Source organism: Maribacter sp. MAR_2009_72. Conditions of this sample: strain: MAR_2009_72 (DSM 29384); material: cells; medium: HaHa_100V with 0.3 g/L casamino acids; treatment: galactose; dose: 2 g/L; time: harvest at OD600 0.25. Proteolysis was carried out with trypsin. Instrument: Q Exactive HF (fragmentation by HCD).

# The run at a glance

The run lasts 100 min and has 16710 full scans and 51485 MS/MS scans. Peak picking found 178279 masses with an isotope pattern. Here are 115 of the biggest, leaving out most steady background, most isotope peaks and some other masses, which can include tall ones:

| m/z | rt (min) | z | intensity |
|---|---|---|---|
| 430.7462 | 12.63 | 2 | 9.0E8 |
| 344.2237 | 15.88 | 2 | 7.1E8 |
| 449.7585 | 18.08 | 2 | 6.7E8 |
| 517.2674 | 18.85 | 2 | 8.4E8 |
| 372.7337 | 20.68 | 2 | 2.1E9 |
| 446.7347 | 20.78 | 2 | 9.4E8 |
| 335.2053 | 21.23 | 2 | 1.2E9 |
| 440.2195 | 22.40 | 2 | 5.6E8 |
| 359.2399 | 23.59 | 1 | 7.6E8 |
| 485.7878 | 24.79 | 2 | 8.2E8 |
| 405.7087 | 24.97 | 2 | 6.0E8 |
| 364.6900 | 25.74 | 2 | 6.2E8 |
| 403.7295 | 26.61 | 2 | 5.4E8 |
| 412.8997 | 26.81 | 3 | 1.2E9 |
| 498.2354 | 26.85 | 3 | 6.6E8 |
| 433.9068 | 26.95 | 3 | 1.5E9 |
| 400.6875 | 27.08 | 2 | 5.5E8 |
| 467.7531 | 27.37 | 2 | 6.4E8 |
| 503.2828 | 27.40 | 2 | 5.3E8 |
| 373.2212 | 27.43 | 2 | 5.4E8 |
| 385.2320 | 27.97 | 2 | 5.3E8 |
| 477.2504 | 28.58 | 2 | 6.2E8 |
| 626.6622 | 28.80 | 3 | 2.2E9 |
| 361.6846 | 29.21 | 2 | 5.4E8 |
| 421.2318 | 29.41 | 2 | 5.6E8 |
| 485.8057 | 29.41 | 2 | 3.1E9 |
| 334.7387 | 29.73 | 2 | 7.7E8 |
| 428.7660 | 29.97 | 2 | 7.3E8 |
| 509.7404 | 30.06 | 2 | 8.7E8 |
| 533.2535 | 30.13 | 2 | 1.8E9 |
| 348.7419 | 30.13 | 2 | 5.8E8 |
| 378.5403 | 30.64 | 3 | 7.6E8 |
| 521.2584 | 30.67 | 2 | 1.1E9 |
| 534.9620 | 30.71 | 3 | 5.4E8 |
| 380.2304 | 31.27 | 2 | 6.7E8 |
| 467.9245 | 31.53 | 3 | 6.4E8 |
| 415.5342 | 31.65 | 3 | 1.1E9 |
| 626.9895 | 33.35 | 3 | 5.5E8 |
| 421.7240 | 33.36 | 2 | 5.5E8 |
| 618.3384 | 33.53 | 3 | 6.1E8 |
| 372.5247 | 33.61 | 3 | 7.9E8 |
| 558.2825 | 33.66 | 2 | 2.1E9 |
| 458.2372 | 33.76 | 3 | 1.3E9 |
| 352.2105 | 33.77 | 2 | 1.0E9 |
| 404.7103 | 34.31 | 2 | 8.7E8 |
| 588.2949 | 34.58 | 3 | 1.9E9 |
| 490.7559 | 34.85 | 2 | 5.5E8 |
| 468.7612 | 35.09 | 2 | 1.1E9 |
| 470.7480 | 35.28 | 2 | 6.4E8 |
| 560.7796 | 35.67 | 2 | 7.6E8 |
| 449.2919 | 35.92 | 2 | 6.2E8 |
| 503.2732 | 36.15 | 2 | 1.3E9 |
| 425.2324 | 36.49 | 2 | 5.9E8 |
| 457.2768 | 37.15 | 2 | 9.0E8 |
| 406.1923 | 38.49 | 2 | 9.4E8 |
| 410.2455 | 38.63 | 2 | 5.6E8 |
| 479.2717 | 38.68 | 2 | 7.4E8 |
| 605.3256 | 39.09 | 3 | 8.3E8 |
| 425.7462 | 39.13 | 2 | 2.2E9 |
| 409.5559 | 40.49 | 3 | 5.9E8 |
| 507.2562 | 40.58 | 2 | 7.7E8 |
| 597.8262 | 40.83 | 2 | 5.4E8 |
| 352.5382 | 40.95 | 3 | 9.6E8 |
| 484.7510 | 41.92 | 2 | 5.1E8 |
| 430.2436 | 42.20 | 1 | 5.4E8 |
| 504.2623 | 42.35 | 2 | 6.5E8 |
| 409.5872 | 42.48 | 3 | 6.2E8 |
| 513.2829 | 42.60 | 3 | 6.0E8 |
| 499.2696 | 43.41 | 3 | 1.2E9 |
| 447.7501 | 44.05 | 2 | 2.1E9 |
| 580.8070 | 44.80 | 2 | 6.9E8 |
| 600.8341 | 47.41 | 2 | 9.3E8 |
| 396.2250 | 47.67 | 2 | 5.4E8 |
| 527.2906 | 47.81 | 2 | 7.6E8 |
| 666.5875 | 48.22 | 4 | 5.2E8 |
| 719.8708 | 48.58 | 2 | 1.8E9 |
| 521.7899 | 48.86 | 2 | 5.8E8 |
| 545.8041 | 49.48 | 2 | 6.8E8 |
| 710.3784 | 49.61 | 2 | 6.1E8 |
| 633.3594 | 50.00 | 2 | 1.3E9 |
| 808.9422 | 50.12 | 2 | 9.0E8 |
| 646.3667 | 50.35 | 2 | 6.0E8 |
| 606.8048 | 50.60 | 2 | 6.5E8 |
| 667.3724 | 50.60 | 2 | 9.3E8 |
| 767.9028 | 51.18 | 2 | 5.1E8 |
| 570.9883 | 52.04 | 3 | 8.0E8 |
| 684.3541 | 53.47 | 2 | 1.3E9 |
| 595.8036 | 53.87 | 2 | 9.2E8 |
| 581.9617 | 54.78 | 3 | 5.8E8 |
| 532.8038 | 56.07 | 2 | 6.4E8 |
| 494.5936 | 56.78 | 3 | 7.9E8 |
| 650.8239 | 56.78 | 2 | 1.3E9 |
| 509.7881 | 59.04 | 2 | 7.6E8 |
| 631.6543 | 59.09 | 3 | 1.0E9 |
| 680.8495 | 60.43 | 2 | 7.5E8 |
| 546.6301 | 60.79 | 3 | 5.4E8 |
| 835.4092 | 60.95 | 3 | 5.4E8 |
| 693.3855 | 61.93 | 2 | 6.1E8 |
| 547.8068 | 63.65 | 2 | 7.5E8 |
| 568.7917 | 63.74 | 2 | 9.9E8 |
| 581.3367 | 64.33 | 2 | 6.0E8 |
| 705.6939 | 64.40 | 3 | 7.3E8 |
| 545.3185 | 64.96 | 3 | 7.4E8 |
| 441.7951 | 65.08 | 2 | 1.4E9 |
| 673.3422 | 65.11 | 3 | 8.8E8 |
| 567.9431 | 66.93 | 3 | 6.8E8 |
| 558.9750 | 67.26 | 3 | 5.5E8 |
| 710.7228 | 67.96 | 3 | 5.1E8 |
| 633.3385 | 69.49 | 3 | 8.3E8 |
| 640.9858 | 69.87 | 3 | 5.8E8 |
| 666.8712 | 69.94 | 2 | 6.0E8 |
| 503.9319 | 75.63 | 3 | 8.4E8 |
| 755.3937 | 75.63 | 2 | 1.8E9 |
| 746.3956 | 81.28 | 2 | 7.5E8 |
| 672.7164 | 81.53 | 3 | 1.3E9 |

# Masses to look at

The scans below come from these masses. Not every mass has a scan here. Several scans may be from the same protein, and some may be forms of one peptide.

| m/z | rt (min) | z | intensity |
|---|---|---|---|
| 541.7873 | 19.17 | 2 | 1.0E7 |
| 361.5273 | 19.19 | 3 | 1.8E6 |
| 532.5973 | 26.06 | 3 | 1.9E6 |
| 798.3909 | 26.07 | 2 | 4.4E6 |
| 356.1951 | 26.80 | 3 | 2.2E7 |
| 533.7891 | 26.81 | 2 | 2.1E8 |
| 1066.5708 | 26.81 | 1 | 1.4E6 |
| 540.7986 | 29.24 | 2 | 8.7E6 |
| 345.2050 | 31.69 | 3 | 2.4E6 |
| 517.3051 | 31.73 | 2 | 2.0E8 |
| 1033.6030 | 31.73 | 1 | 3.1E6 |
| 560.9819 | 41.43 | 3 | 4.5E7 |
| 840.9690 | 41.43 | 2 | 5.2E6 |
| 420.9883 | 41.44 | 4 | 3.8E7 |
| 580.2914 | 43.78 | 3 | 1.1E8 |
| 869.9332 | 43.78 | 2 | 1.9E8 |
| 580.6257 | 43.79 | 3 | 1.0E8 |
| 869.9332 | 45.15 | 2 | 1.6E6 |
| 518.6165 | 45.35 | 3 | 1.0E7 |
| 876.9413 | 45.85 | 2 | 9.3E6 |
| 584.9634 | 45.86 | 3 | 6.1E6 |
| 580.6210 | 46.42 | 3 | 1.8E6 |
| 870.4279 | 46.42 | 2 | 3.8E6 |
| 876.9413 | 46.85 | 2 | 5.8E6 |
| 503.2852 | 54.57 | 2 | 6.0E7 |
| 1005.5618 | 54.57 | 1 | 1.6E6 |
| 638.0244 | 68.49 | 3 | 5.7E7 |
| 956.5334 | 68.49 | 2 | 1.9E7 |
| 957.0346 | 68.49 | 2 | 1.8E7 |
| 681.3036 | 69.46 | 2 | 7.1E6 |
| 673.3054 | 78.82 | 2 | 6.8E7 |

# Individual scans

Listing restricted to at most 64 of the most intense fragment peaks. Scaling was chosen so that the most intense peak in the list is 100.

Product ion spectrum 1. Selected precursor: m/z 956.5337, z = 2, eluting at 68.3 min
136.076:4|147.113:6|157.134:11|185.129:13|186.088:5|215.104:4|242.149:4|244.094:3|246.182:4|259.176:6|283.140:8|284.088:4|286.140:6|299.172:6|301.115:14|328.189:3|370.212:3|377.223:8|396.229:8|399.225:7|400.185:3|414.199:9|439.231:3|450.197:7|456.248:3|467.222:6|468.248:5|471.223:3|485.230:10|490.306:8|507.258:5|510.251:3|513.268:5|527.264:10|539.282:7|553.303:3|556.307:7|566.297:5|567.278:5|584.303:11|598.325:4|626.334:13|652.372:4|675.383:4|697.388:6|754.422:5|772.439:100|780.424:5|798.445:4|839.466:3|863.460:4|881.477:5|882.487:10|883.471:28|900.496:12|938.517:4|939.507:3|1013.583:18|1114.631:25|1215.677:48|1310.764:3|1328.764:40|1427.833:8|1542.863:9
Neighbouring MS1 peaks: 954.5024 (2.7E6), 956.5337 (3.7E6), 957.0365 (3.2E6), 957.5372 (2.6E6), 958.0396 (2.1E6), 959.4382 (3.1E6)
Marked peaks: 147.113 y1; 246.182 y2; 377.223 y3; 490.306 y4; 675.383 y6; 772.439 y7; 900.496 y8; 1013.583 y9; 1114.631 y10; 1215.677 y11; 1328.764 y12; 1427.833 y13; 1542.863 y14; 185.129 b2; 242.149 b3; 370.212 b4; 485.230 b5; 584.303 b6; 697.388 b7; 798.445 b8; 883.471 y8-NH3; 1310.764 y12-H2O; 467.222 b5-H2O; 566.297 b6-H2O; 567.278 b6-NH3; 780.424 b8-H2O; 881.477 b9-H2O; 157.134 a2; 556.307 a6; 186.088 internal-GQ; 215.104 internal-DV; 244.094 internal-QD; 283.140 internal-QPG; 299.172 internal-LGQ; 301.115 internal-GQD; 328.189 internal-DVL; 400.185 internal-GQDV; 414.199 internal-LGQD; 456.248 internal-QDVL; 527.264 internal-PGQLM; 626.334 internal-PGQLMV
Shortlist:
- ALGQDVLTTLQPGQLMVK | 0.99

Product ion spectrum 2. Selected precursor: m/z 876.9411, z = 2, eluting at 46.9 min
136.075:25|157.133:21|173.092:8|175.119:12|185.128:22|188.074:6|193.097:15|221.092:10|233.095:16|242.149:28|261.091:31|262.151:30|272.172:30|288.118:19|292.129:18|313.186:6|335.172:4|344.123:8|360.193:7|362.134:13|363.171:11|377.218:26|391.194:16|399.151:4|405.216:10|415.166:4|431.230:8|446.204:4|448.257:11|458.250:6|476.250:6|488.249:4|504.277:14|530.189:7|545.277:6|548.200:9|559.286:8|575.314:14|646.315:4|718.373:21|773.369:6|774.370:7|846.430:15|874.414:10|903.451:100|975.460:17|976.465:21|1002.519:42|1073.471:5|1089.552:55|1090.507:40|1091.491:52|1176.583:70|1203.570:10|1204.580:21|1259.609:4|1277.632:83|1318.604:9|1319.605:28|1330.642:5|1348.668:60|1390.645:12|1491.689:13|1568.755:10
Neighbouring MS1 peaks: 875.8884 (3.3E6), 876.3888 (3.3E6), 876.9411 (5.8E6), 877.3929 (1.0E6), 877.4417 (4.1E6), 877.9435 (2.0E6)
Marked peaks: 175.119 y1; 262.151 y2; 391.194 y3; 504.277 y4; 575.314 y5; 718.373 y6; 846.430 y7; 903.451 y8; 1002.519 y9; 1089.552 y10; 545.277 y10++; 1176.583 y11; 1277.632 y12; 1348.668 y13; 1568.755 y15; 185.128 b2; 242.149 b3; 405.216 b4; 476.250 b5; 559.286 b6-H2O; 646.315 b7-H2O; 157.133 a2; 377.218 a4; 448.257 a5; 173.092 internal-AT; 193.097 internal-GY-CO; 221.092 internal-GY; 292.129 internal-GYA; 136.075 imm(Y)
Shortlist:
- ALGYATSSVGQE(me)ALESR | 0.90

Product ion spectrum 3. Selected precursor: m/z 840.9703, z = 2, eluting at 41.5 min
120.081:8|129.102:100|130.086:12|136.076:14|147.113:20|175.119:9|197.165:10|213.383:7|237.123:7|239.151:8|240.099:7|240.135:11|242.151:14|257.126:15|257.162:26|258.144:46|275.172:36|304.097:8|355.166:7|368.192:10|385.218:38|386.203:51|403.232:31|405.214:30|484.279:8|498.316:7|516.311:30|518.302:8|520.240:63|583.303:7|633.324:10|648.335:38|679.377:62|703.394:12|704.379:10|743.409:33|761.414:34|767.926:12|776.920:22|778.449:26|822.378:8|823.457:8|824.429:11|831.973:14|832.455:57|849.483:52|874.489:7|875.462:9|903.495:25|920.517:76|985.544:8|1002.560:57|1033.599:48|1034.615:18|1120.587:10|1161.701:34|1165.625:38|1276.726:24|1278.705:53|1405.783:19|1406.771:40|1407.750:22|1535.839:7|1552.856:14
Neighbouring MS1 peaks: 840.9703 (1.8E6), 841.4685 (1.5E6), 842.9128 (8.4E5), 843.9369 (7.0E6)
Marked peaks: 147.113 y1; 275.172 y2; 403.232 y3; 516.311 y4; 679.377 y5; 778.449 y6; 849.483 y7; 920.517 y8; 1033.599 y9; 1161.701 y10; 1276.726 y11; 1405.783 y12; 703.394 y12++; 1552.856 y13; 776.920 y13++; 405.214 b3; 520.240 b4; 648.335 b5; 761.414 b6; 832.455 b7; 903.495 b8; 1002.560 b9; 1165.625 b10; 1278.705 b11; 1406.771 b12; 767.926 b13++; 129.102 y1-H2O; 130.086 y1-NH3; 257.162 y2-H2O; 258.144 y2-NH3; 385.218 y3-H2O; 386.203 y3-NH3; 743.409 b6-H2O; 985.544 b9-NH3; 831.973 p-H2O++; 242.151 internal-IQ; 257.126 internal-QQ; 120.081 imm(F); 136.076 imm(Y)
Shortlist:
- KFEDKLAAVYIQQK | 0.99
Source protein: Pyruvate dehydrogenase E1 component subunit alpha (pdhA, A0A1H4JLE7, Maribacter dokdonensis)

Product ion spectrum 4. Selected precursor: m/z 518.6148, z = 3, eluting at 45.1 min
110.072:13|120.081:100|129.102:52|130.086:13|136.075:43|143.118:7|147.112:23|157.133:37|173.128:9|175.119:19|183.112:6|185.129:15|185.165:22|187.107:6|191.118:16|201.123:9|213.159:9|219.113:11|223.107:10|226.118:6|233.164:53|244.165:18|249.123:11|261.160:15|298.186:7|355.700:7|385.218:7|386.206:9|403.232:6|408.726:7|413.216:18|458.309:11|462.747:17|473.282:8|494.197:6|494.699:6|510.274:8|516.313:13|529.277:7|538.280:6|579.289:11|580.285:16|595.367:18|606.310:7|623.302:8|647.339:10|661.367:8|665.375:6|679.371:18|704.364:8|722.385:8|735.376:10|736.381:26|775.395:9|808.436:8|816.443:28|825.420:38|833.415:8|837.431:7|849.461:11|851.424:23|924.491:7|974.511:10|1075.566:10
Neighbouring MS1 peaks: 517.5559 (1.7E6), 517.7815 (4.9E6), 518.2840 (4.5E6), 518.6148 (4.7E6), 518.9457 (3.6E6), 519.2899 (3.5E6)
Marked peaks: 147.112 y1; 403.232 y3; 516.313 y4; 679.371 y5; 704.364 b6; 775.395 b7; 129.102 y1-H2O; 130.086 y1-NH3; 385.218 y3-H2O; 386.206 y3-NH3; 249.123 a2; 120.081 imm(F); 136.075 imm(Y)
Shortlist:
- FEDKLAAVYIQQK at M+1 | 0.90
Source protein: Pyruvate dehydrogenase E1 component subunit alpha (pdhA, A0A1H4JLE7, Maribacter dokdonensis)

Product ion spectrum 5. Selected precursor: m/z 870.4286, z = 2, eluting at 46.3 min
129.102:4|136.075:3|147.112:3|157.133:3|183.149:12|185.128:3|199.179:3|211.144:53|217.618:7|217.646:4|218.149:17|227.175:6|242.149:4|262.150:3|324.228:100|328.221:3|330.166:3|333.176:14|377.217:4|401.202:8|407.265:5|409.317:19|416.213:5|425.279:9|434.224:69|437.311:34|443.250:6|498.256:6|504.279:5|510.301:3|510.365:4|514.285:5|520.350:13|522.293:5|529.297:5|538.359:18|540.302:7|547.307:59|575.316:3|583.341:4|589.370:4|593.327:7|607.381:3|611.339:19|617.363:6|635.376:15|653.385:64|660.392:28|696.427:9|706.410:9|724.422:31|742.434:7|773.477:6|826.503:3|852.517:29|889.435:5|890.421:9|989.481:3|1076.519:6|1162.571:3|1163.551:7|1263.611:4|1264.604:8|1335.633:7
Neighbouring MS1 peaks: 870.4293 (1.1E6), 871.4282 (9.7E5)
Relative to scan 2, the neutral mass is about 13.03 Da lighter. The peaks in common include that scan's b2, b3, y2, y4 and y5. Shifted by that mass: that scan's y8 to 890.421, y9 to 989.481, y10 to 1076.519, y11 to 1163.551, y12 to 1264.604.
Marked peaks: 262.150 y2; 504.279 y4; 575.316 y5; 890.421 y8; 989.481 y9; 1076.519 y10; 1163.551 y11; 1264.604 y12; 1335.633 y13; 185.128 b2; 242.149 b3; 889.435 b10-H2O; 157.133 a2; 136.075 imm(Y)
Shortlist:
- ALGYATSSVGQ(deam)EALESR | 0.85

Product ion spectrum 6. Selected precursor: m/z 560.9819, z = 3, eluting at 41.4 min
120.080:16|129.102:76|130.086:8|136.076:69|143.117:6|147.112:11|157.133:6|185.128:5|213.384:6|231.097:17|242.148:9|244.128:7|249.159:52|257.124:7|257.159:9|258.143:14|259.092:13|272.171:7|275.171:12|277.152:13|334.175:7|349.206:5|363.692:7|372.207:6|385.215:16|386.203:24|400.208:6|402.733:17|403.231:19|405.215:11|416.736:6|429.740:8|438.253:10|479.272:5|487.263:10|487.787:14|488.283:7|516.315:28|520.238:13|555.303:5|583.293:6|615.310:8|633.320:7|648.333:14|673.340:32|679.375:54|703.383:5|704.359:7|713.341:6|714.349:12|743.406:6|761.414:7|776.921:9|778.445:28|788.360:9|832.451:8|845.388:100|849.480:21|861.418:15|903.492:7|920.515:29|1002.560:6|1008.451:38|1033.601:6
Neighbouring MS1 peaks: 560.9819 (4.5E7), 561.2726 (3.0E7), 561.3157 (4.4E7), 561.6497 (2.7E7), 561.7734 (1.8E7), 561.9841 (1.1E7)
The same neutral mass as scan 3, at another charge and at about the same time. Shared peaks include that scan's y4, y5, y6, y7, y8, y9, y12++ and y13++.
Marked peaks: 147.112 y1; 275.171 y2; 403.231 y3; 516.315 y4; 679.375 y5; 778.445 y6; 849.480 y7; 920.515 y8; 1033.601 y9; 703.383 y12++; 776.921 y13++; 405.215 b3; 520.238 b4; 648.333 b5; 761.414 b6; 832.451 b7; 416.736 b7++; 903.492 b8; 1002.560 b9; 129.102 y1-H2O; 130.086 y1-NH3; 257.159 y2-H2O; 258.143 y2-NH3; 386.203 y3-NH3; 743.406 b6-H2O; 372.207 b6-H2O++; 555.303 p-NH3+++; 157.133 internal-LA-CO; 185.128 internal-LA; 242.148 internal-IQ; 244.128 internal-DK; 249.159 internal-YI-CO; 257.124 internal-QQ; 277.152 internal-YI; 334.175 internal-AVY; 120.080 imm(F); 136.076 imm(Y)
Shortlist:
- KFEDKLAAVYIQQK | 0.99
Source protein: Pyruvate dehydrogenase E1 component subunit alpha (pdhA, A0A1H4JLE7, Maribacter dokdonensis)

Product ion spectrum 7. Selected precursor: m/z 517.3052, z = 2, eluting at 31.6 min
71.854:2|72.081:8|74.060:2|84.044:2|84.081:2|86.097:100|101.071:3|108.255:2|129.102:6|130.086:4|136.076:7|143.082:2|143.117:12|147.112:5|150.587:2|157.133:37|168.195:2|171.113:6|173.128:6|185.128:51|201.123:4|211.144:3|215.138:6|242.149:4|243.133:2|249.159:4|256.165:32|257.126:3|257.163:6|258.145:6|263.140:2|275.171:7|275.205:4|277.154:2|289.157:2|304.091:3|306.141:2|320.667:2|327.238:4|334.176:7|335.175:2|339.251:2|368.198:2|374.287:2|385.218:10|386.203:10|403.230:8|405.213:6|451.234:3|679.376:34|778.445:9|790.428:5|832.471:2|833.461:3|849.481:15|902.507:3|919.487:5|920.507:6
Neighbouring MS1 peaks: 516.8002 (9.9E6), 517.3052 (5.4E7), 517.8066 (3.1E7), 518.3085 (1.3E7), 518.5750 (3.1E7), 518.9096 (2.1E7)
Compared with scan 6, the neutral mass is about 647.33 Da lighter. Recurring here: scan 6's y1, y2, y3, y5, y6 and y7. Shifted by that mass: scan 6's b7 to 185.128 (b2 here), b8 to 256.165 (b3 here).
Marked peaks: 147.112 y1; 275.171 y2; 403.230 y3; 679.376 y5; 778.445 y6; 849.481 y7; 185.128 b2; 256.165 b3; 129.102 y1-H2O; 130.086 y1-NH3; 258.145 y2-NH3; 385.218 y3-H2O; 386.203 y3-NH3; 157.133 a2; 143.082 internal-AA; 143.117 internal-AV-CO; 171.113 internal-AV; 242.149 internal-IQ; 249.159 internal-YI-CO; 257.126 internal-QQ; 263.140 internal-VY; 277.154 internal-YI; 334.176 internal-AVY; 405.213 internal-YIQ; 72.081 imm(V); 84.044 imm(Q-NH3); 84.081 imm(K-NH3); 86.097 imm(L/I); 101.071 imm(Q); 136.076 imm(Y)
Shortlist:
- LAAVYIQQK | 0.99
Source protein: Pyruvate dehydrogenase E1 component subunit alpha (pdhA, A0A1H4JLE7, Maribacter dokdonensis)

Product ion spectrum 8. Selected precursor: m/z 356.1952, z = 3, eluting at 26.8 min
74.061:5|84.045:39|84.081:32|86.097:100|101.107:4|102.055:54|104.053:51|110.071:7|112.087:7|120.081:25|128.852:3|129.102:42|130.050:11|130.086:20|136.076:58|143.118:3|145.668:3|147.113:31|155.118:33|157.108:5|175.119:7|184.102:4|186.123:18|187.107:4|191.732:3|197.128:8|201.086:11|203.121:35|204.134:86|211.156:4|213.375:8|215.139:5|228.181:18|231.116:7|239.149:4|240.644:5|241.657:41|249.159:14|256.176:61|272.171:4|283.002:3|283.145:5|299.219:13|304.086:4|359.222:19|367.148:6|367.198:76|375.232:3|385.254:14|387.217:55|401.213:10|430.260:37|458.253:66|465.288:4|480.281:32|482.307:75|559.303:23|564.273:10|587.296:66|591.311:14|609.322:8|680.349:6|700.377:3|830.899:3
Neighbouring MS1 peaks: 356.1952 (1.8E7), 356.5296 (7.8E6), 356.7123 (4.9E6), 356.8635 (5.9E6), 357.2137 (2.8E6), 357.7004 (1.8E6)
Marked peaks: 147.113 y1; 74.061 y1++; 204.134 y2; 367.198 y3; 184.102 y3++; 480.281 y4; 240.644 y4++; 609.322 y5; 256.176 b2; 387.217 b3; 458.253 b4; 587.296 b5; 700.377 b6; 129.102 y1-H2O; 130.086 y1-NH3; 186.123 y2-H2O; 187.107 y2-NH3; 591.311 y5-H2O; 239.149 b2-NH3; 120.081 b2-NH3++; 228.181 a2; 359.222 a3; 430.260 a4; 559.303 a5; 201.086 internal-AE; 203.121 internal-VM-CO; 231.116 internal-VM; 84.045 imm(E-H2O); 84.081 imm(K-NH3); 86.097 imm(L/I); 101.107 imm(K); 102.055 imm(E); 104.053 imm(M); 112.087 imm(R-NH3); 136.076 imm(Y)
Shortlist:
- RVMAELYGK | 0.99
Source protein: a variant or close relative of Pyruvate dehydrogenase E1 component subunit alpha (pdhA, A0A1H4JLE7, Maribacter dokdonensis)

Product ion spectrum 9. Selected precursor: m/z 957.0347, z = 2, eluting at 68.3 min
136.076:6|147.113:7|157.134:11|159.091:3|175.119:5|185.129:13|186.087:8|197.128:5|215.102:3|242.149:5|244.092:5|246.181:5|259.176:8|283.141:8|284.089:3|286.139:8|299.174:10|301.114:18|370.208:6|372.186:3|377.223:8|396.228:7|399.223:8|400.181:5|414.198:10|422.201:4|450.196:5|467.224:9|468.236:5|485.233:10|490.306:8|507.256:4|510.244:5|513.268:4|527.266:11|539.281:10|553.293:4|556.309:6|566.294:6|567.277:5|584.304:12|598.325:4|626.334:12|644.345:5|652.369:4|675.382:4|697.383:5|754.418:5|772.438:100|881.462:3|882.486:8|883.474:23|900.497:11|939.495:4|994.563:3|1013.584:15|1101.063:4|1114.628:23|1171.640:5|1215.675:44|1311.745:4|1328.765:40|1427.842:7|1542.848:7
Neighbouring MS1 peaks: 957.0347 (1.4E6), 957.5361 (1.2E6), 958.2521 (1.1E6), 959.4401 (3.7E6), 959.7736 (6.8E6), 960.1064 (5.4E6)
Marked peaks: 147.113 y1; 246.181 y2; 377.223 y3; 490.306 y4; 675.382 y6; 772.438 y7; 900.497 y8; 1013.584 y9; 1114.628 y10; 1215.675 y11; 1328.765 y12; 1427.842 y13; 1542.848 y14; 185.129 b2; 242.149 b3; 370.208 b4; 485.233 b5; 584.304 b6; 697.383 b7; 883.474 y8-NH3; 1311.745 y12-NH3; 467.224 b5-H2O; 566.294 b6-H2O; 567.277 b6-NH3; 881.462 b9-H2O; 994.563 b10-H2O; 157.134 a2; 556.309 a6; 186.087 internal-GQ; 215.102 internal-DV; 244.092 internal-QD; 283.141 internal-QPG; 299.174 internal-LGQ; 301.114 internal-GQD; 400.181 internal-GQDV; 414.198 internal-LGQD; 527.266 internal-PGQLM; 626.334 internal-PGQLMV
Shortlist:
- ALGQDVLTTLQPGQLMVK at M+1 | 0.99

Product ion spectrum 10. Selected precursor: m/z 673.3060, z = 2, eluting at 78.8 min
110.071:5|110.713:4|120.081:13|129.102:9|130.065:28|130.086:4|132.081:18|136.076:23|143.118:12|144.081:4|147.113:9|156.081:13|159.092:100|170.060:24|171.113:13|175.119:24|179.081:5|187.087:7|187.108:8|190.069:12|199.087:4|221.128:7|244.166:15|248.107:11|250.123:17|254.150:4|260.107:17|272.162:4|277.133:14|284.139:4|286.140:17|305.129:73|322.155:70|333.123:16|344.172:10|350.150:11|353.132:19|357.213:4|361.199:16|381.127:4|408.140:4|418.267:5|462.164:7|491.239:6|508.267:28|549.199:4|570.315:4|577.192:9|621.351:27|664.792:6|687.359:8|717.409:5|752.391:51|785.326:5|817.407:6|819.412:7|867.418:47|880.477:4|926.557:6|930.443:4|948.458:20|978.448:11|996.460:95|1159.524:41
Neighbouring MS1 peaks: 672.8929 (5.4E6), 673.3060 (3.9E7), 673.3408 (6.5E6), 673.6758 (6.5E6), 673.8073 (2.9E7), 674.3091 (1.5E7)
Marked peaks: 175.119 y1; 361.199 y2; 508.267 y3; 621.351 y4; 752.391 y5; 867.418 y6; 996.460 y7; 1159.524 y8; 350.150 b2; 344.172 y2-NH3; 491.239 y3-NH3; 978.448 y7-H2O; 322.155 a2; 664.792 p-NH3++; 408.140 internal-YED; 120.081 imm(F); 136.076 imm(Y); 159.092 imm(W)
Shortlist:
- WYEDMLFWR | 0.99
Source protein: Pyruvate dehydrogenase E1 component subunit alpha (pdhA, A0A1H4JLE7, Maribacter dokdonensis)
Probably mixed in: LGDVSVDDLSHYAIDGTIK (3+), giving 147.113 y1; 171.113 b2; 286.140 b3; 418.267 y4; 717.409 y7; 880.477 y8

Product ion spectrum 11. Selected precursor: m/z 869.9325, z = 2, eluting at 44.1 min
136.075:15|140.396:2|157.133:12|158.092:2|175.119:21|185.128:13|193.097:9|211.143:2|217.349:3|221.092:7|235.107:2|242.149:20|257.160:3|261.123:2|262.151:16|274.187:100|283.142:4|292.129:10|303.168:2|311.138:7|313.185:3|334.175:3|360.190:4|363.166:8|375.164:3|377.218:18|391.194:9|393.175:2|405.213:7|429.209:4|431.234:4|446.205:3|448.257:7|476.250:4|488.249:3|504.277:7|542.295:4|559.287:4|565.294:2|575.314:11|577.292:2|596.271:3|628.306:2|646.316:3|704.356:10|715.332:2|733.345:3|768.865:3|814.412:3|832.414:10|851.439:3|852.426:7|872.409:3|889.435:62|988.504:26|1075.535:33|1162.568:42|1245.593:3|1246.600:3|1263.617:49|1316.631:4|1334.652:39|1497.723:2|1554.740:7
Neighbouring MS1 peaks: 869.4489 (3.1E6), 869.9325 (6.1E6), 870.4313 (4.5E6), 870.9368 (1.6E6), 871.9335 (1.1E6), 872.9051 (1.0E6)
Compared with scan 5, the neutral mass is about 0.99 Da lighter. The peaks in common include scan 5's b2, b3, y2, y4 and y5. Shifted by that mass: that scan's y8 to 889.435, y9 to 988.504, y10 to 1075.535, y11 to 1162.568, y12 to 1263.617.
Marked peaks: 175.119 y1; 262.151 y2; 391.194 y3; 504.277 y4; 575.314 y5; 704.356 y6; 832.414 y7; 889.435 y8; 988.504 y9; 1075.535 y10; 1162.568 y11; 1263.617 y12; 1334.652 y13; 1497.723 y14; 1554.740 y15; 185.128 b2; 242.149 b3; 405.213 b4; 476.250 b5; 577.292 b6; 158.092 y1-NH3; 814.412 y7-H2O; 872.409 y8-NH3; 1246.600 y12-NH3; 1316.631 y13-H2O; 768.865 y15-H2O++; 559.287 b6-H2O; 646.316 b7-H2O; 733.345 b8-H2O; 157.133 a2; 377.218 a4; 448.257 a5; 193.097 internal-GY-CO; 221.092 internal-GY; 235.107 internal-YA; 292.129 internal-GYA; 334.175 internal-LGY; 393.175 internal-GYAT; 136.075 imm(Y)
Shortlist:
- ALGYATSSVGQEALESR | 0.99

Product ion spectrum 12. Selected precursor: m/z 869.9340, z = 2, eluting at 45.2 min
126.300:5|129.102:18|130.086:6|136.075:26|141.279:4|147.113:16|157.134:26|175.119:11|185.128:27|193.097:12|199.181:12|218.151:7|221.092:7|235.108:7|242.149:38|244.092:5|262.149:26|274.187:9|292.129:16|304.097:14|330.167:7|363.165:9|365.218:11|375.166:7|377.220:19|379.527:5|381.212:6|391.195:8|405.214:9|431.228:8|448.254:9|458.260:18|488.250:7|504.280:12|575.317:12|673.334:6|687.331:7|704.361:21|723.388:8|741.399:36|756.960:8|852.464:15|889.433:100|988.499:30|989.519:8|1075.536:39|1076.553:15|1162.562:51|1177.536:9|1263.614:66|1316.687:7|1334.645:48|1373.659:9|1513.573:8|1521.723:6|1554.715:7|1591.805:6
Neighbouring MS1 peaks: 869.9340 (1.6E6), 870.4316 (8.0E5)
The same precursor as scan 11. Shared peaks include that scan's y6, y8, y9, y10, y11, y12, y13 and y15.
Marked peaks: 175.119 y1; 262.149 y2; 391.195 y3; 504.280 y4; 575.317 y5; 704.361 y6; 889.433 y8; 988.499 y9; 1075.536 y10; 1162.562 y11; 1263.614 y12; 1334.645 y13; 1554.715 y15; 185.128 b2; 242.149 b3; 405.214 b4; 687.331 y6-NH3; 157.134 a2; 377.220 a4; 193.097 internal-GY-CO; 221.092 internal-GY; 235.108 internal-YA; 292.129 internal-GYA; 330.167 internal-LES; 136.075 imm(Y)
Shortlist:
- ALGYATSSVGQEALESR | 0.99

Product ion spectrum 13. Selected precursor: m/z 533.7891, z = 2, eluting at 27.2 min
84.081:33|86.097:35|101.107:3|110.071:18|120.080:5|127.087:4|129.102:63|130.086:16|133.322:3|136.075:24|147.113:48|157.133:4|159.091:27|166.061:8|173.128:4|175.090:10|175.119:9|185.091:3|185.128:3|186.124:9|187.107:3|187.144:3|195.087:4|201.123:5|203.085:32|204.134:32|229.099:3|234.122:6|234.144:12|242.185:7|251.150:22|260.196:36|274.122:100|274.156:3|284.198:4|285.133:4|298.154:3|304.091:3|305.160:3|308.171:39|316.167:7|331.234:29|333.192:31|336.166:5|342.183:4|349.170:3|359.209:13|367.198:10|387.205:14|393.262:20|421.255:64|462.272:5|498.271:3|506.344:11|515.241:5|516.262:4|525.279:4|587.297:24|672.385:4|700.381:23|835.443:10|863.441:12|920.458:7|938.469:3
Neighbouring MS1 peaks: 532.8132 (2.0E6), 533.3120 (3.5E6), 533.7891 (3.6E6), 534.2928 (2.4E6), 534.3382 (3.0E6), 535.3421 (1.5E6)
The same neutral mass as scan 8, in a different charge state and at about the same time. Shared peaks include that scan's b5, b6, y1, y2 and y3.
Marked peaks: 147.113 y1; 204.134 y2; 367.198 y3; 587.297 b5; 700.381 b6; 863.441 b7; 920.458 b8; 129.102 y1-H2O; 130.086 y1-NH3; 186.124 y2-H2O; 187.107 y2-NH3; 462.272 y4-H2O; 342.183 b6-NH3++; 672.385 a6; 835.443 a7; 525.279 p-NH3++; 84.081 imm(K-NH3); 86.097 imm(L/I); 101.107 imm(K); 136.075 imm(Y)
Shortlist:
- RVMAELYGK | 0.98
Source protein: a variant or close relative of Pyruvate dehydrogenase E1 component subunit alpha (pdhA, A0A1H4JLE7, Maribacter dokdonensis)

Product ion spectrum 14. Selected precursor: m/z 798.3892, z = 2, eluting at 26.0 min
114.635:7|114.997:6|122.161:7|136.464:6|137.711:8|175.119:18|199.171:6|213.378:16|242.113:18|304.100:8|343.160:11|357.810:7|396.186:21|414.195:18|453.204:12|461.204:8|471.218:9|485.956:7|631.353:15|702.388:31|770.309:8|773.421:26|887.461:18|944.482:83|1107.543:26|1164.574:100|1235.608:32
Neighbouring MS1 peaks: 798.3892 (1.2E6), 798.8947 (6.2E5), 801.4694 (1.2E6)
Marked peaks: 175.119 y1; 631.353 y5; 702.388 y6; 773.421 y7; 887.461 y8; 944.482 y9; 1107.543 y10; 1164.574 y11; 1235.608 y12; 242.113 b3-H2O; 343.160 b4-H2O; 414.195 b5-H2O; 471.218 b6-H2O
Shortlist:
- TGTTAGYGNAANTQIR | 0.99

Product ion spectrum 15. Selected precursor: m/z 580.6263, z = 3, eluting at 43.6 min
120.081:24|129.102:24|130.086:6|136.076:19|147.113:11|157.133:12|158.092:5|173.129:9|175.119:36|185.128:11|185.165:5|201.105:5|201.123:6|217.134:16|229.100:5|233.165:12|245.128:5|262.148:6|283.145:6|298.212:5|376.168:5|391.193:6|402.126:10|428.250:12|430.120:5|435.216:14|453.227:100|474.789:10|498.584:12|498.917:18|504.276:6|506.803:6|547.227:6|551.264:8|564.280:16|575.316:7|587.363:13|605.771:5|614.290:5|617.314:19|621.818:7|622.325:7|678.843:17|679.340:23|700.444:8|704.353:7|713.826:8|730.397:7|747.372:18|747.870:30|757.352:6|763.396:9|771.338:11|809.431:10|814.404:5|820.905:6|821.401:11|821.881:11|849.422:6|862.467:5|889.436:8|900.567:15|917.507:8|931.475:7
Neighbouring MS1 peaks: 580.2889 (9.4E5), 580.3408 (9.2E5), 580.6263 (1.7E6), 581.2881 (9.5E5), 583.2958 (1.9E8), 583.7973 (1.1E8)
Marked peaks: 175.119 y1; 262.148 y2; 391.193 y3; 504.276 y4; 575.316 y5; 704.353 y6; 889.436 y8; 185.128 b2; 158.092 y1-NH3; 814.404 y7-H2O; 157.133 a2; 136.076 imm(Y)
Shortlist:
- ALGYATSSVGQEALESR at M+1 | 0.99

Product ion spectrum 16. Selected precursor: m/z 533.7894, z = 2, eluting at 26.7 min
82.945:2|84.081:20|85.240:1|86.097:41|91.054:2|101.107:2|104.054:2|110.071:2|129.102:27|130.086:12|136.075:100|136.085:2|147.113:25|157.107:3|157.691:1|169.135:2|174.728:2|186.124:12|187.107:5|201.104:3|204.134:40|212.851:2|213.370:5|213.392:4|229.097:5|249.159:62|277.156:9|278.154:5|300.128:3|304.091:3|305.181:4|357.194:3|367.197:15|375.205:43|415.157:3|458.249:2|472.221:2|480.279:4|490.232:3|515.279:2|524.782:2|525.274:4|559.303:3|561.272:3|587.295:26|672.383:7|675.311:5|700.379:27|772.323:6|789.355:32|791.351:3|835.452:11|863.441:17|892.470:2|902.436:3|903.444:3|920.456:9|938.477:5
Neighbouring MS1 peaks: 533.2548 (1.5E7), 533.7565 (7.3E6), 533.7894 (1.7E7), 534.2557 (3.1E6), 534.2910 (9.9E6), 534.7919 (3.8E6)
The same neutral mass as scan 8, in a different charge state and at about the same time. Shared peaks include scan 8's b4, b5, b6, y1, y2, y3 and y4.
Marked peaks: 147.113 y1; 204.134 y2; 367.197 y3; 480.279 y4; 458.249 b4; 587.295 b5; 700.379 b6; 863.441 b7; 920.456 b8; 129.102 y1-H2O; 130.086 y1-NH3; 186.124 y2-H2O; 187.107 y2-NH3; 903.444 b8-NH3; 559.303 a5; 672.383 a6; 835.452 a7; 892.470 a8; 524.782 p-H2O++; 525.274 p-NH3++; 84.081 imm(K-NH3); 86.097 imm(L/I); 101.107 imm(K); 104.054 imm(M); 136.075 imm(Y)
Shortlist:
- RVMAELYGK | 0.99
Source protein: a variant or close relative of Pyruvate dehydrogenase E1 component subunit alpha (pdhA, A0A1H4JLE7, Maribacter dokdonensis)
Probably mixed in: YINNADPMK (2+), giving 277.156 b2; 278.154 y2; 375.205 y3; 490.232 y4; 561.272 y5; 675.311 y6; 789.355 y7; 902.436 y8

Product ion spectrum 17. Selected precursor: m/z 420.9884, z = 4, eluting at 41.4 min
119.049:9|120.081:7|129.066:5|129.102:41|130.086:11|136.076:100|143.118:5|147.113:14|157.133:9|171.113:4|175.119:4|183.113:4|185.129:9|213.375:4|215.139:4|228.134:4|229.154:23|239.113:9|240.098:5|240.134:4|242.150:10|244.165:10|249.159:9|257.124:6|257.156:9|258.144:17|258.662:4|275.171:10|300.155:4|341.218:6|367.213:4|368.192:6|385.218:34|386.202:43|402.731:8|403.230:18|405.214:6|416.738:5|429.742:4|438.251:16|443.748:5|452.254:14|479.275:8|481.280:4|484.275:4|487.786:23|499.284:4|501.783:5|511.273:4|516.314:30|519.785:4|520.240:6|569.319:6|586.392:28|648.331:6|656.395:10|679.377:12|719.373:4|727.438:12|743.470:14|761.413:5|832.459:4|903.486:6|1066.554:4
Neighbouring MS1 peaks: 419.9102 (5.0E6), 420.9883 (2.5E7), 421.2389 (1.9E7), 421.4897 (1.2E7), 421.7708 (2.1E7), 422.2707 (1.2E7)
Same neutral mass as scan 6, at another charge and at about the same time. The peaks in common include scan 6's b7, b7++, b8, y1, y2, y3, y4 and y5.
Marked peaks: 147.113 y1; 275.171 y2; 403.230 y3; 516.314 y4; 258.662 y4++; 679.377 y5; 405.214 b3; 520.240 b4; 648.331 b5; 761.413 b6; 832.459 b7; 416.738 b7++; 903.486 b8; 452.254 b8++; 501.783 b9++; 129.102 y1-H2O; 130.086 y1-NH3; 258.144 y2-NH3; 385.218 y3-H2O; 386.202 y3-NH3; 499.284 y4-NH3; 143.118 internal-AV-CO; 157.133 internal-LA-CO; 171.113 internal-AV; 185.129 internal-LA; 242.150 internal-IQ; 257.124 internal-QQ; 120.081 imm(F); 136.076 imm(Y)
Shortlist:
- KFEDKLAAVYIQQK | 0.99
Source protein: Pyruvate dehydrogenase E1 component subunit alpha (pdhA, A0A1H4JLE7, Maribacter dokdonensis)

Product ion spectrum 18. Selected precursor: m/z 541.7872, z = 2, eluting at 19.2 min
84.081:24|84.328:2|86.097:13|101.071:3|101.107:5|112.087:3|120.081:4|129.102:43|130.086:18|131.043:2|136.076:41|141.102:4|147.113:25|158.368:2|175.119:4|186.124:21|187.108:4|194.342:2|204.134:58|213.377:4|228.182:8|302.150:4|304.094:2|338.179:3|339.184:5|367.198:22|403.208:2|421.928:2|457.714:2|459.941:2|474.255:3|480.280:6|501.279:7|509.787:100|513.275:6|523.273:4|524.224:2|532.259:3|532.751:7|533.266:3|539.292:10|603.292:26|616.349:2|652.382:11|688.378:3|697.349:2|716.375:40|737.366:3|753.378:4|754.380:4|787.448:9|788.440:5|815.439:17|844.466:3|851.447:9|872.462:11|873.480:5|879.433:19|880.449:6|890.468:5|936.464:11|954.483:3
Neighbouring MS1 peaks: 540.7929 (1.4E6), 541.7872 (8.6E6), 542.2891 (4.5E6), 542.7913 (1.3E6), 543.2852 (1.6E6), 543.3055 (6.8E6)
Relative to scan 16, the neutral mass is about 16.00 Da heavier. The peaks in common include scan 16's y1, y2, y3 and y4. Shifted by that mass: that scan's b4 to 474.255, b5 to 603.292, b6 to 716.375, b7 to 879.433, b8 to 936.464.
Marked peaks: 147.113 y1; 204.134 y2; 367.198 y3; 480.280 y4; 403.208 b3; 474.255 b4; 603.292 b5; 302.150 b5++; 716.375 b6; 879.433 b7; 936.464 b8; 129.102 y1-H2O; 130.086 y1-NH3; 186.124 y2-H2O; 187.108 y2-NH3; 539.292 b5-CH4SO; 652.382 b6-CH4SO; 815.439 b7-CH4SO; 872.462 b8-CH4SO; 228.182 a2; 688.378 a6; 851.447 a7; 509.787 p-CH4SO++; 533.266 p-NH3++; 84.081 imm(K-NH3); 86.097 imm(L/I); 101.107 imm(K); 112.087 imm(R-NH3); 136.076 imm(Y)
Shortlist:
- RVM(ox)AELYGK | 0.99
Source protein: a variant or close relative of Pyruvate dehydrogenase E1 component subunit alpha (pdhA, A0A1H4JLE7, Maribacter dokdonensis)

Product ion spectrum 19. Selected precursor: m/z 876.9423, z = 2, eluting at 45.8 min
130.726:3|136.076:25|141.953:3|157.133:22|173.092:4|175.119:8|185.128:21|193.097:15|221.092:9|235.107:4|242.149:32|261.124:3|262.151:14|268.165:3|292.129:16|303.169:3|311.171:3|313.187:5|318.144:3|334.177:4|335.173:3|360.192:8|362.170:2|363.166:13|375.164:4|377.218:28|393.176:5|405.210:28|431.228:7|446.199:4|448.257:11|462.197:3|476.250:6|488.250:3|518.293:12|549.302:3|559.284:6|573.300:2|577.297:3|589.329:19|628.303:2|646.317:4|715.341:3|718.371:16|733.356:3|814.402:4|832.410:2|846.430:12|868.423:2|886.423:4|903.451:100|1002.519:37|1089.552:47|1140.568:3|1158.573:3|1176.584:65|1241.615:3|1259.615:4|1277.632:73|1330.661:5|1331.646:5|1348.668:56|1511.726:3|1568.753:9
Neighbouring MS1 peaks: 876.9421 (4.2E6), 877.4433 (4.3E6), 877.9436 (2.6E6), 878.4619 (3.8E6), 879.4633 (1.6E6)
Same precursor as scan 2. A modification may sit on another residue here, which would move the fragments between the two sites. Shared peaks include that scan's y6, y7, y8, y9, y10, y11, y12 and y15.
Marked peaks: 175.119 y1; 262.151 y2; 518.293 y4; 589.329 y5; 718.371 y6; 846.430 y7; 903.451 y8; 1002.519 y9; 1089.552 y10; 1176.584 y11; 1277.632 y12; 1511.726 y14; 1568.753 y15; 185.128 b2; 242.149 b3; 405.210 b4; 476.250 b5; 577.297 b6; 1348.668 b14; 886.423 y8-NH3; 1158.573 y11-H2O; 1259.615 y12-H2O; 559.284 b6-H2O; 646.317 b7-H2O; 733.356 b8-H2O; 1330.661 b14-H2O; 1331.646 b14-NH3; 157.133 a2; 377.218 a4; 448.257 a5; 549.302 a6; 868.423 p-NH3++; 173.092 internal-AT; 193.097 internal-GY-CO; 221.092 internal-GY; 235.107 internal-YA; 292.129 internal-GYA; 334.177 internal-LGY; 393.176 internal-GYAT; 136.076 imm(Y)
Shortlist:
- ALGYATSSVGQEALE(me)SR | 0.85

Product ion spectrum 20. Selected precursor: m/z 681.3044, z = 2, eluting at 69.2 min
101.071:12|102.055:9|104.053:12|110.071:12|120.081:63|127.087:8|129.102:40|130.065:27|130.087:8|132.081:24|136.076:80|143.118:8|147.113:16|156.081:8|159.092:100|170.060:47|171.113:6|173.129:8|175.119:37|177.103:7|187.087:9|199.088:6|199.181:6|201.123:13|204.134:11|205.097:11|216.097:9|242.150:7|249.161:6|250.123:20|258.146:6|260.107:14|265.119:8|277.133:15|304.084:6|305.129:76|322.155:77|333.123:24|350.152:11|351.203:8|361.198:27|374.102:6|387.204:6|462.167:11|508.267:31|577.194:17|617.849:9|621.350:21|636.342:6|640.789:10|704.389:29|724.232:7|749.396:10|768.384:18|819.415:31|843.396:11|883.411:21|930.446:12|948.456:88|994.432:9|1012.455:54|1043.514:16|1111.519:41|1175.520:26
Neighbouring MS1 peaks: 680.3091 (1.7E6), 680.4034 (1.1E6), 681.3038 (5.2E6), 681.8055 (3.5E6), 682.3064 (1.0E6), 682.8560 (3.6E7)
Against scan 10, the neutral mass is about 16.00 Da heavier. Shared peaks include that scan's b2, y1, y2, y3 and y4. Shifted by that mass: that scan's y5 to 768.384, y6 to 883.411, y7 to 1012.455, y8 to 1175.520.
Marked peaks: 175.119 y1; 361.198 y2; 508.267 y3; 621.350 y4; 768.384 y5; 883.411 y6; 1012.455 y7; 1175.520 y8; 350.152 b2; 704.389 y5-CH4SO; 819.415 y6-CH4SO; 948.456 y7-CH4SO; 1111.519 y8-CH4SO; 322.155 a2; 102.055 imm(E); 104.053 imm(M); 120.081 imm(F); 136.076 imm(Y); 159.092 imm(W)
Shortlist:
- WYEDM(ox)LFWR | 0.99
Source protein: Pyruvate dehydrogenase E1 component subunit alpha (pdhA, A0A1H4JLE7, Maribacter dokdonensis)

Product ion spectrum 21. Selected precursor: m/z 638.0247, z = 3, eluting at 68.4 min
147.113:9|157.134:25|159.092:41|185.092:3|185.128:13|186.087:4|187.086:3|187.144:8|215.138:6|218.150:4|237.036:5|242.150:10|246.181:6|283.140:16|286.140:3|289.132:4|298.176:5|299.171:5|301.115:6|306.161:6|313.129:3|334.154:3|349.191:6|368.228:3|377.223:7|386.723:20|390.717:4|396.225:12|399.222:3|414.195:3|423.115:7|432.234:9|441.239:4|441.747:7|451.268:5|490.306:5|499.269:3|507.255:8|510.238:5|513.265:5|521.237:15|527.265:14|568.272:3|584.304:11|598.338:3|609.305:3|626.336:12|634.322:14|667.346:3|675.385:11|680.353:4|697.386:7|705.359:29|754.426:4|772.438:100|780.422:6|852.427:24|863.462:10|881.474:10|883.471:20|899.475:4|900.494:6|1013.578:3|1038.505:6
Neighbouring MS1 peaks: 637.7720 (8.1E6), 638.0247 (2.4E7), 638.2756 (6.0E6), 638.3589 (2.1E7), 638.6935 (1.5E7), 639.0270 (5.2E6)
Same neutral mass as scan 1, in a different charge state and at about the same time. The peaks in common include scan 1's y1, y2, y3, y4, y6, y7, y8 and y9.
Marked peaks: 147.113 y1; 246.181 y2; 377.223 y3; 490.306 y4; 675.385 y6; 772.438 y7; 386.723 y7++; 900.494 y8; 1013.578 y9; 185.128 b2; 242.150 b3; 584.304 b6; 697.386 b7; 899.475 b9; 883.471 y8-NH3; 780.422 b8-H2O; 881.474 b9-H2O; 157.134 a2; 186.087 internal-GQ; 187.144 internal-LT-CO; 215.138 internal-LT; 283.140 internal-QPG; 299.171 internal-LGQ; 301.115 internal-GQD; 396.225 internal-LQPG; 414.195 internal-LGQD; 527.265 internal-PGQLM; 626.336 internal-PGQLMV
Shortlist:
- ALGQDVLTTLQPGQLMVK | 0.99

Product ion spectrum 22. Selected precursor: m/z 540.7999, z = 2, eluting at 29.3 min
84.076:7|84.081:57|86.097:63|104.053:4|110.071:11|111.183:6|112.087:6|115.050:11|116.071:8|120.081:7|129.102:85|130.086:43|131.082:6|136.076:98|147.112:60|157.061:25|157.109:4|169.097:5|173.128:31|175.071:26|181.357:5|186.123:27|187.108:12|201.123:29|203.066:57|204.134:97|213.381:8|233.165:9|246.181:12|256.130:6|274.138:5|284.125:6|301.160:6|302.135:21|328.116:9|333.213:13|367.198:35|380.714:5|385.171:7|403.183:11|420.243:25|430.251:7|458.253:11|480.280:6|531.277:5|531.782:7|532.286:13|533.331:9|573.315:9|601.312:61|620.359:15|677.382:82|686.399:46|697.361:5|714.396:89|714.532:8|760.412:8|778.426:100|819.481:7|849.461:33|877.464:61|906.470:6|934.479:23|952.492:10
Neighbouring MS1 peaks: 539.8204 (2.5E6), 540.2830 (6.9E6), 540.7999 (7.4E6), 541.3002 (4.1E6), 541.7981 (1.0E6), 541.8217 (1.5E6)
Compared with scan 16, the neutral mass is about 14.02 Da heavier. Shared peaks include scan 16's b4, y1, y2, y3 and y4. Moved by the same mass: scan 16's b5 to 601.312, b6 to 714.396, b7 to 877.464, b8 to 934.479.
Marked peaks: 147.112 y1; 204.134 y2; 367.198 y3; 480.280 y4; 458.253 b4; 601.312 b5; 301.160 b5++; 714.396 b6; 877.464 b7; 934.479 b8; 129.102 y1-H2O; 130.086 y1-NH3; 186.123 y2-H2O; 187.108 y2-NH3; 906.470 y8-H2O; 573.315 a5; 686.399 a6; 849.461 a7; 532.286 p-NH3++; 84.081 imm(K-NH3); 86.097 imm(L/I); 104.053 imm(M); 112.087 imm(R-NH3); 136.076 imm(Y)
Shortlist:
- RVMAE(me)LYGK | 0.90
Source protein: a variant or close relative of Pyruvate dehydrogenase E1 component subunit alpha (pdhA, A0A1H4JLE7, Maribacter dokdonensis)

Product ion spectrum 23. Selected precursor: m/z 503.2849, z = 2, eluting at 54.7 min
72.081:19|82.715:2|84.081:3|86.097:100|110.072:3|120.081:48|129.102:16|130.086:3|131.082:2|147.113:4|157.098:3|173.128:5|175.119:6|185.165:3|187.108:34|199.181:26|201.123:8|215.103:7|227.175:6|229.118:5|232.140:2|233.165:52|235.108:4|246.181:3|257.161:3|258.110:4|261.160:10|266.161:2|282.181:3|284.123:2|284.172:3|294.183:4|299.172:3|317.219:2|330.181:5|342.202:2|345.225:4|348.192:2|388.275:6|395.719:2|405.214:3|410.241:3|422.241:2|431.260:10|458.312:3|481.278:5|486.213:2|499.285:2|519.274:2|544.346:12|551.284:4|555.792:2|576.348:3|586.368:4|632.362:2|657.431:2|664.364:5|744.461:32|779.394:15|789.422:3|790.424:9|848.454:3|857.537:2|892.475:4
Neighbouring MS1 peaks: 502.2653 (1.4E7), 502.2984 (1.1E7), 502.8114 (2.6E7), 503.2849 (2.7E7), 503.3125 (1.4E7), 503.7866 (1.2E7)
Marked peaks: 147.113 y1; 294.183 y2; 422.241 y3; 551.284 y4; 664.364 y5; 779.394 y6; 892.475 y7; 227.175 b2; 342.202 b3; 129.102 y1-H2O; 130.086 y1-NH3; 405.214 y3-NH3; 199.181 a2; 201.123 internal-LD-CO; 229.118 internal-LD; 258.110 internal-EQ; 84.081 imm(K-NH3); 86.097 imm(L/I); 120.081 imm(F)
Shortlist:
- ILDIEQFK | 0.99
Probably mixed in: FISILGGAVK (2+), giving 246.181 y2; 261.160 b2; 317.219 y3; 348.192 b3; 431.260 y5; 544.346 y6; 657.431 y7; 744.461 y8

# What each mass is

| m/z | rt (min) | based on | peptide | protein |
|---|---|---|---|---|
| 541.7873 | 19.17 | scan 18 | RVM(ox)AELYGK | a variant or close relative of pdhA |
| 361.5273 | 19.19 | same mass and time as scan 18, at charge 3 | RVM(ox)AELYGK | a variant or close relative of pdhA |
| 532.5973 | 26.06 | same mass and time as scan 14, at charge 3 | TGTTAGYGNAANTQIR | - |
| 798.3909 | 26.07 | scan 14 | TGTTAGYGNAANTQIR | - |
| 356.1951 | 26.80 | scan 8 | RVMAELYGK | a variant or close relative of pdhA |
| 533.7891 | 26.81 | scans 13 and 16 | RVMAELYGK | a variant or close relative of pdhA |
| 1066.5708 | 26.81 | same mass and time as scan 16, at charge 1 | RVMAELYGK | a variant or close relative of pdhA |
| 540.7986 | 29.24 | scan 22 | RVMAE(me)LYGK | a variant or close relative of pdhA |
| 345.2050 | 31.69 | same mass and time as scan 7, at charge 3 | LAAVYIQQK | pdhA |
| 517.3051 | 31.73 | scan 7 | LAAVYIQQK | pdhA |
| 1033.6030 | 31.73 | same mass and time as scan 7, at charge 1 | LAAVYIQQK | pdhA |
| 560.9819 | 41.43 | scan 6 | KFEDKLAAVYIQQK | pdhA |
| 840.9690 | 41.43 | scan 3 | KFEDKLAAVYIQQK | pdhA |
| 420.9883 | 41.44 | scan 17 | KFEDKLAAVYIQQK | pdhA |
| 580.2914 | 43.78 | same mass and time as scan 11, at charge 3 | ALGYATSSVGQEALESR | - |
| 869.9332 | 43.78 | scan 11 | ALGYATSSVGQEALESR | - |
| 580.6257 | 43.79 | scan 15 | ALGYATSSVGQEALESR at M+1 | - |
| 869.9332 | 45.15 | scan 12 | ALGYATSSVGQEALESR | - |
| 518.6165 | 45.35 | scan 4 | FEDKLAAVYIQQK at M+1 | pdhA |
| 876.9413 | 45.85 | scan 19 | ALGYATSSVGQEALE(me)SR | - |
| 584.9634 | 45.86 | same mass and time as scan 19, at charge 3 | ALGYATSSVGQEALE(me)SR | - |
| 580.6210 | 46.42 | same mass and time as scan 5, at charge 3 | ALGYATSSVGQ(deam)EALESR | - |
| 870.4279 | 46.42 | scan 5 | ALGYATSSVGQ(deam)EALESR | - |
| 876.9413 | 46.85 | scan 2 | ALGYATSSVGQE(me)ALESR | - |
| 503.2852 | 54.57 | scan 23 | ILDIEQFK | - |
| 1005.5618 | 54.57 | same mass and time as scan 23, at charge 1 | ILDIEQFK | - |
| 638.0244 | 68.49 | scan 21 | ALGQDVLTTLQPGQLMVK | - |
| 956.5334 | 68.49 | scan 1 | ALGQDVLTTLQPGQLMVK | - |
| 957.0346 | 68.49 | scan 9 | ALGQDVLTTLQPGQLMVK at M+1 | - |
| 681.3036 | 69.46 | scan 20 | WYEDM(ox)LFWR | pdhA |
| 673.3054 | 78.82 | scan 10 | WYEDMLFWR | pdhA |

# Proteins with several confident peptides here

- Scans 3, 4, 6, 7, 8, 10, 13, 16, 17, 18, 20 and 22: 5 peptides of Pyruvate dehydrogenase E1 component subunit alpha (pdhA, A0A1H4JLE7, Maribacter dokdonensis) or of its close relatives.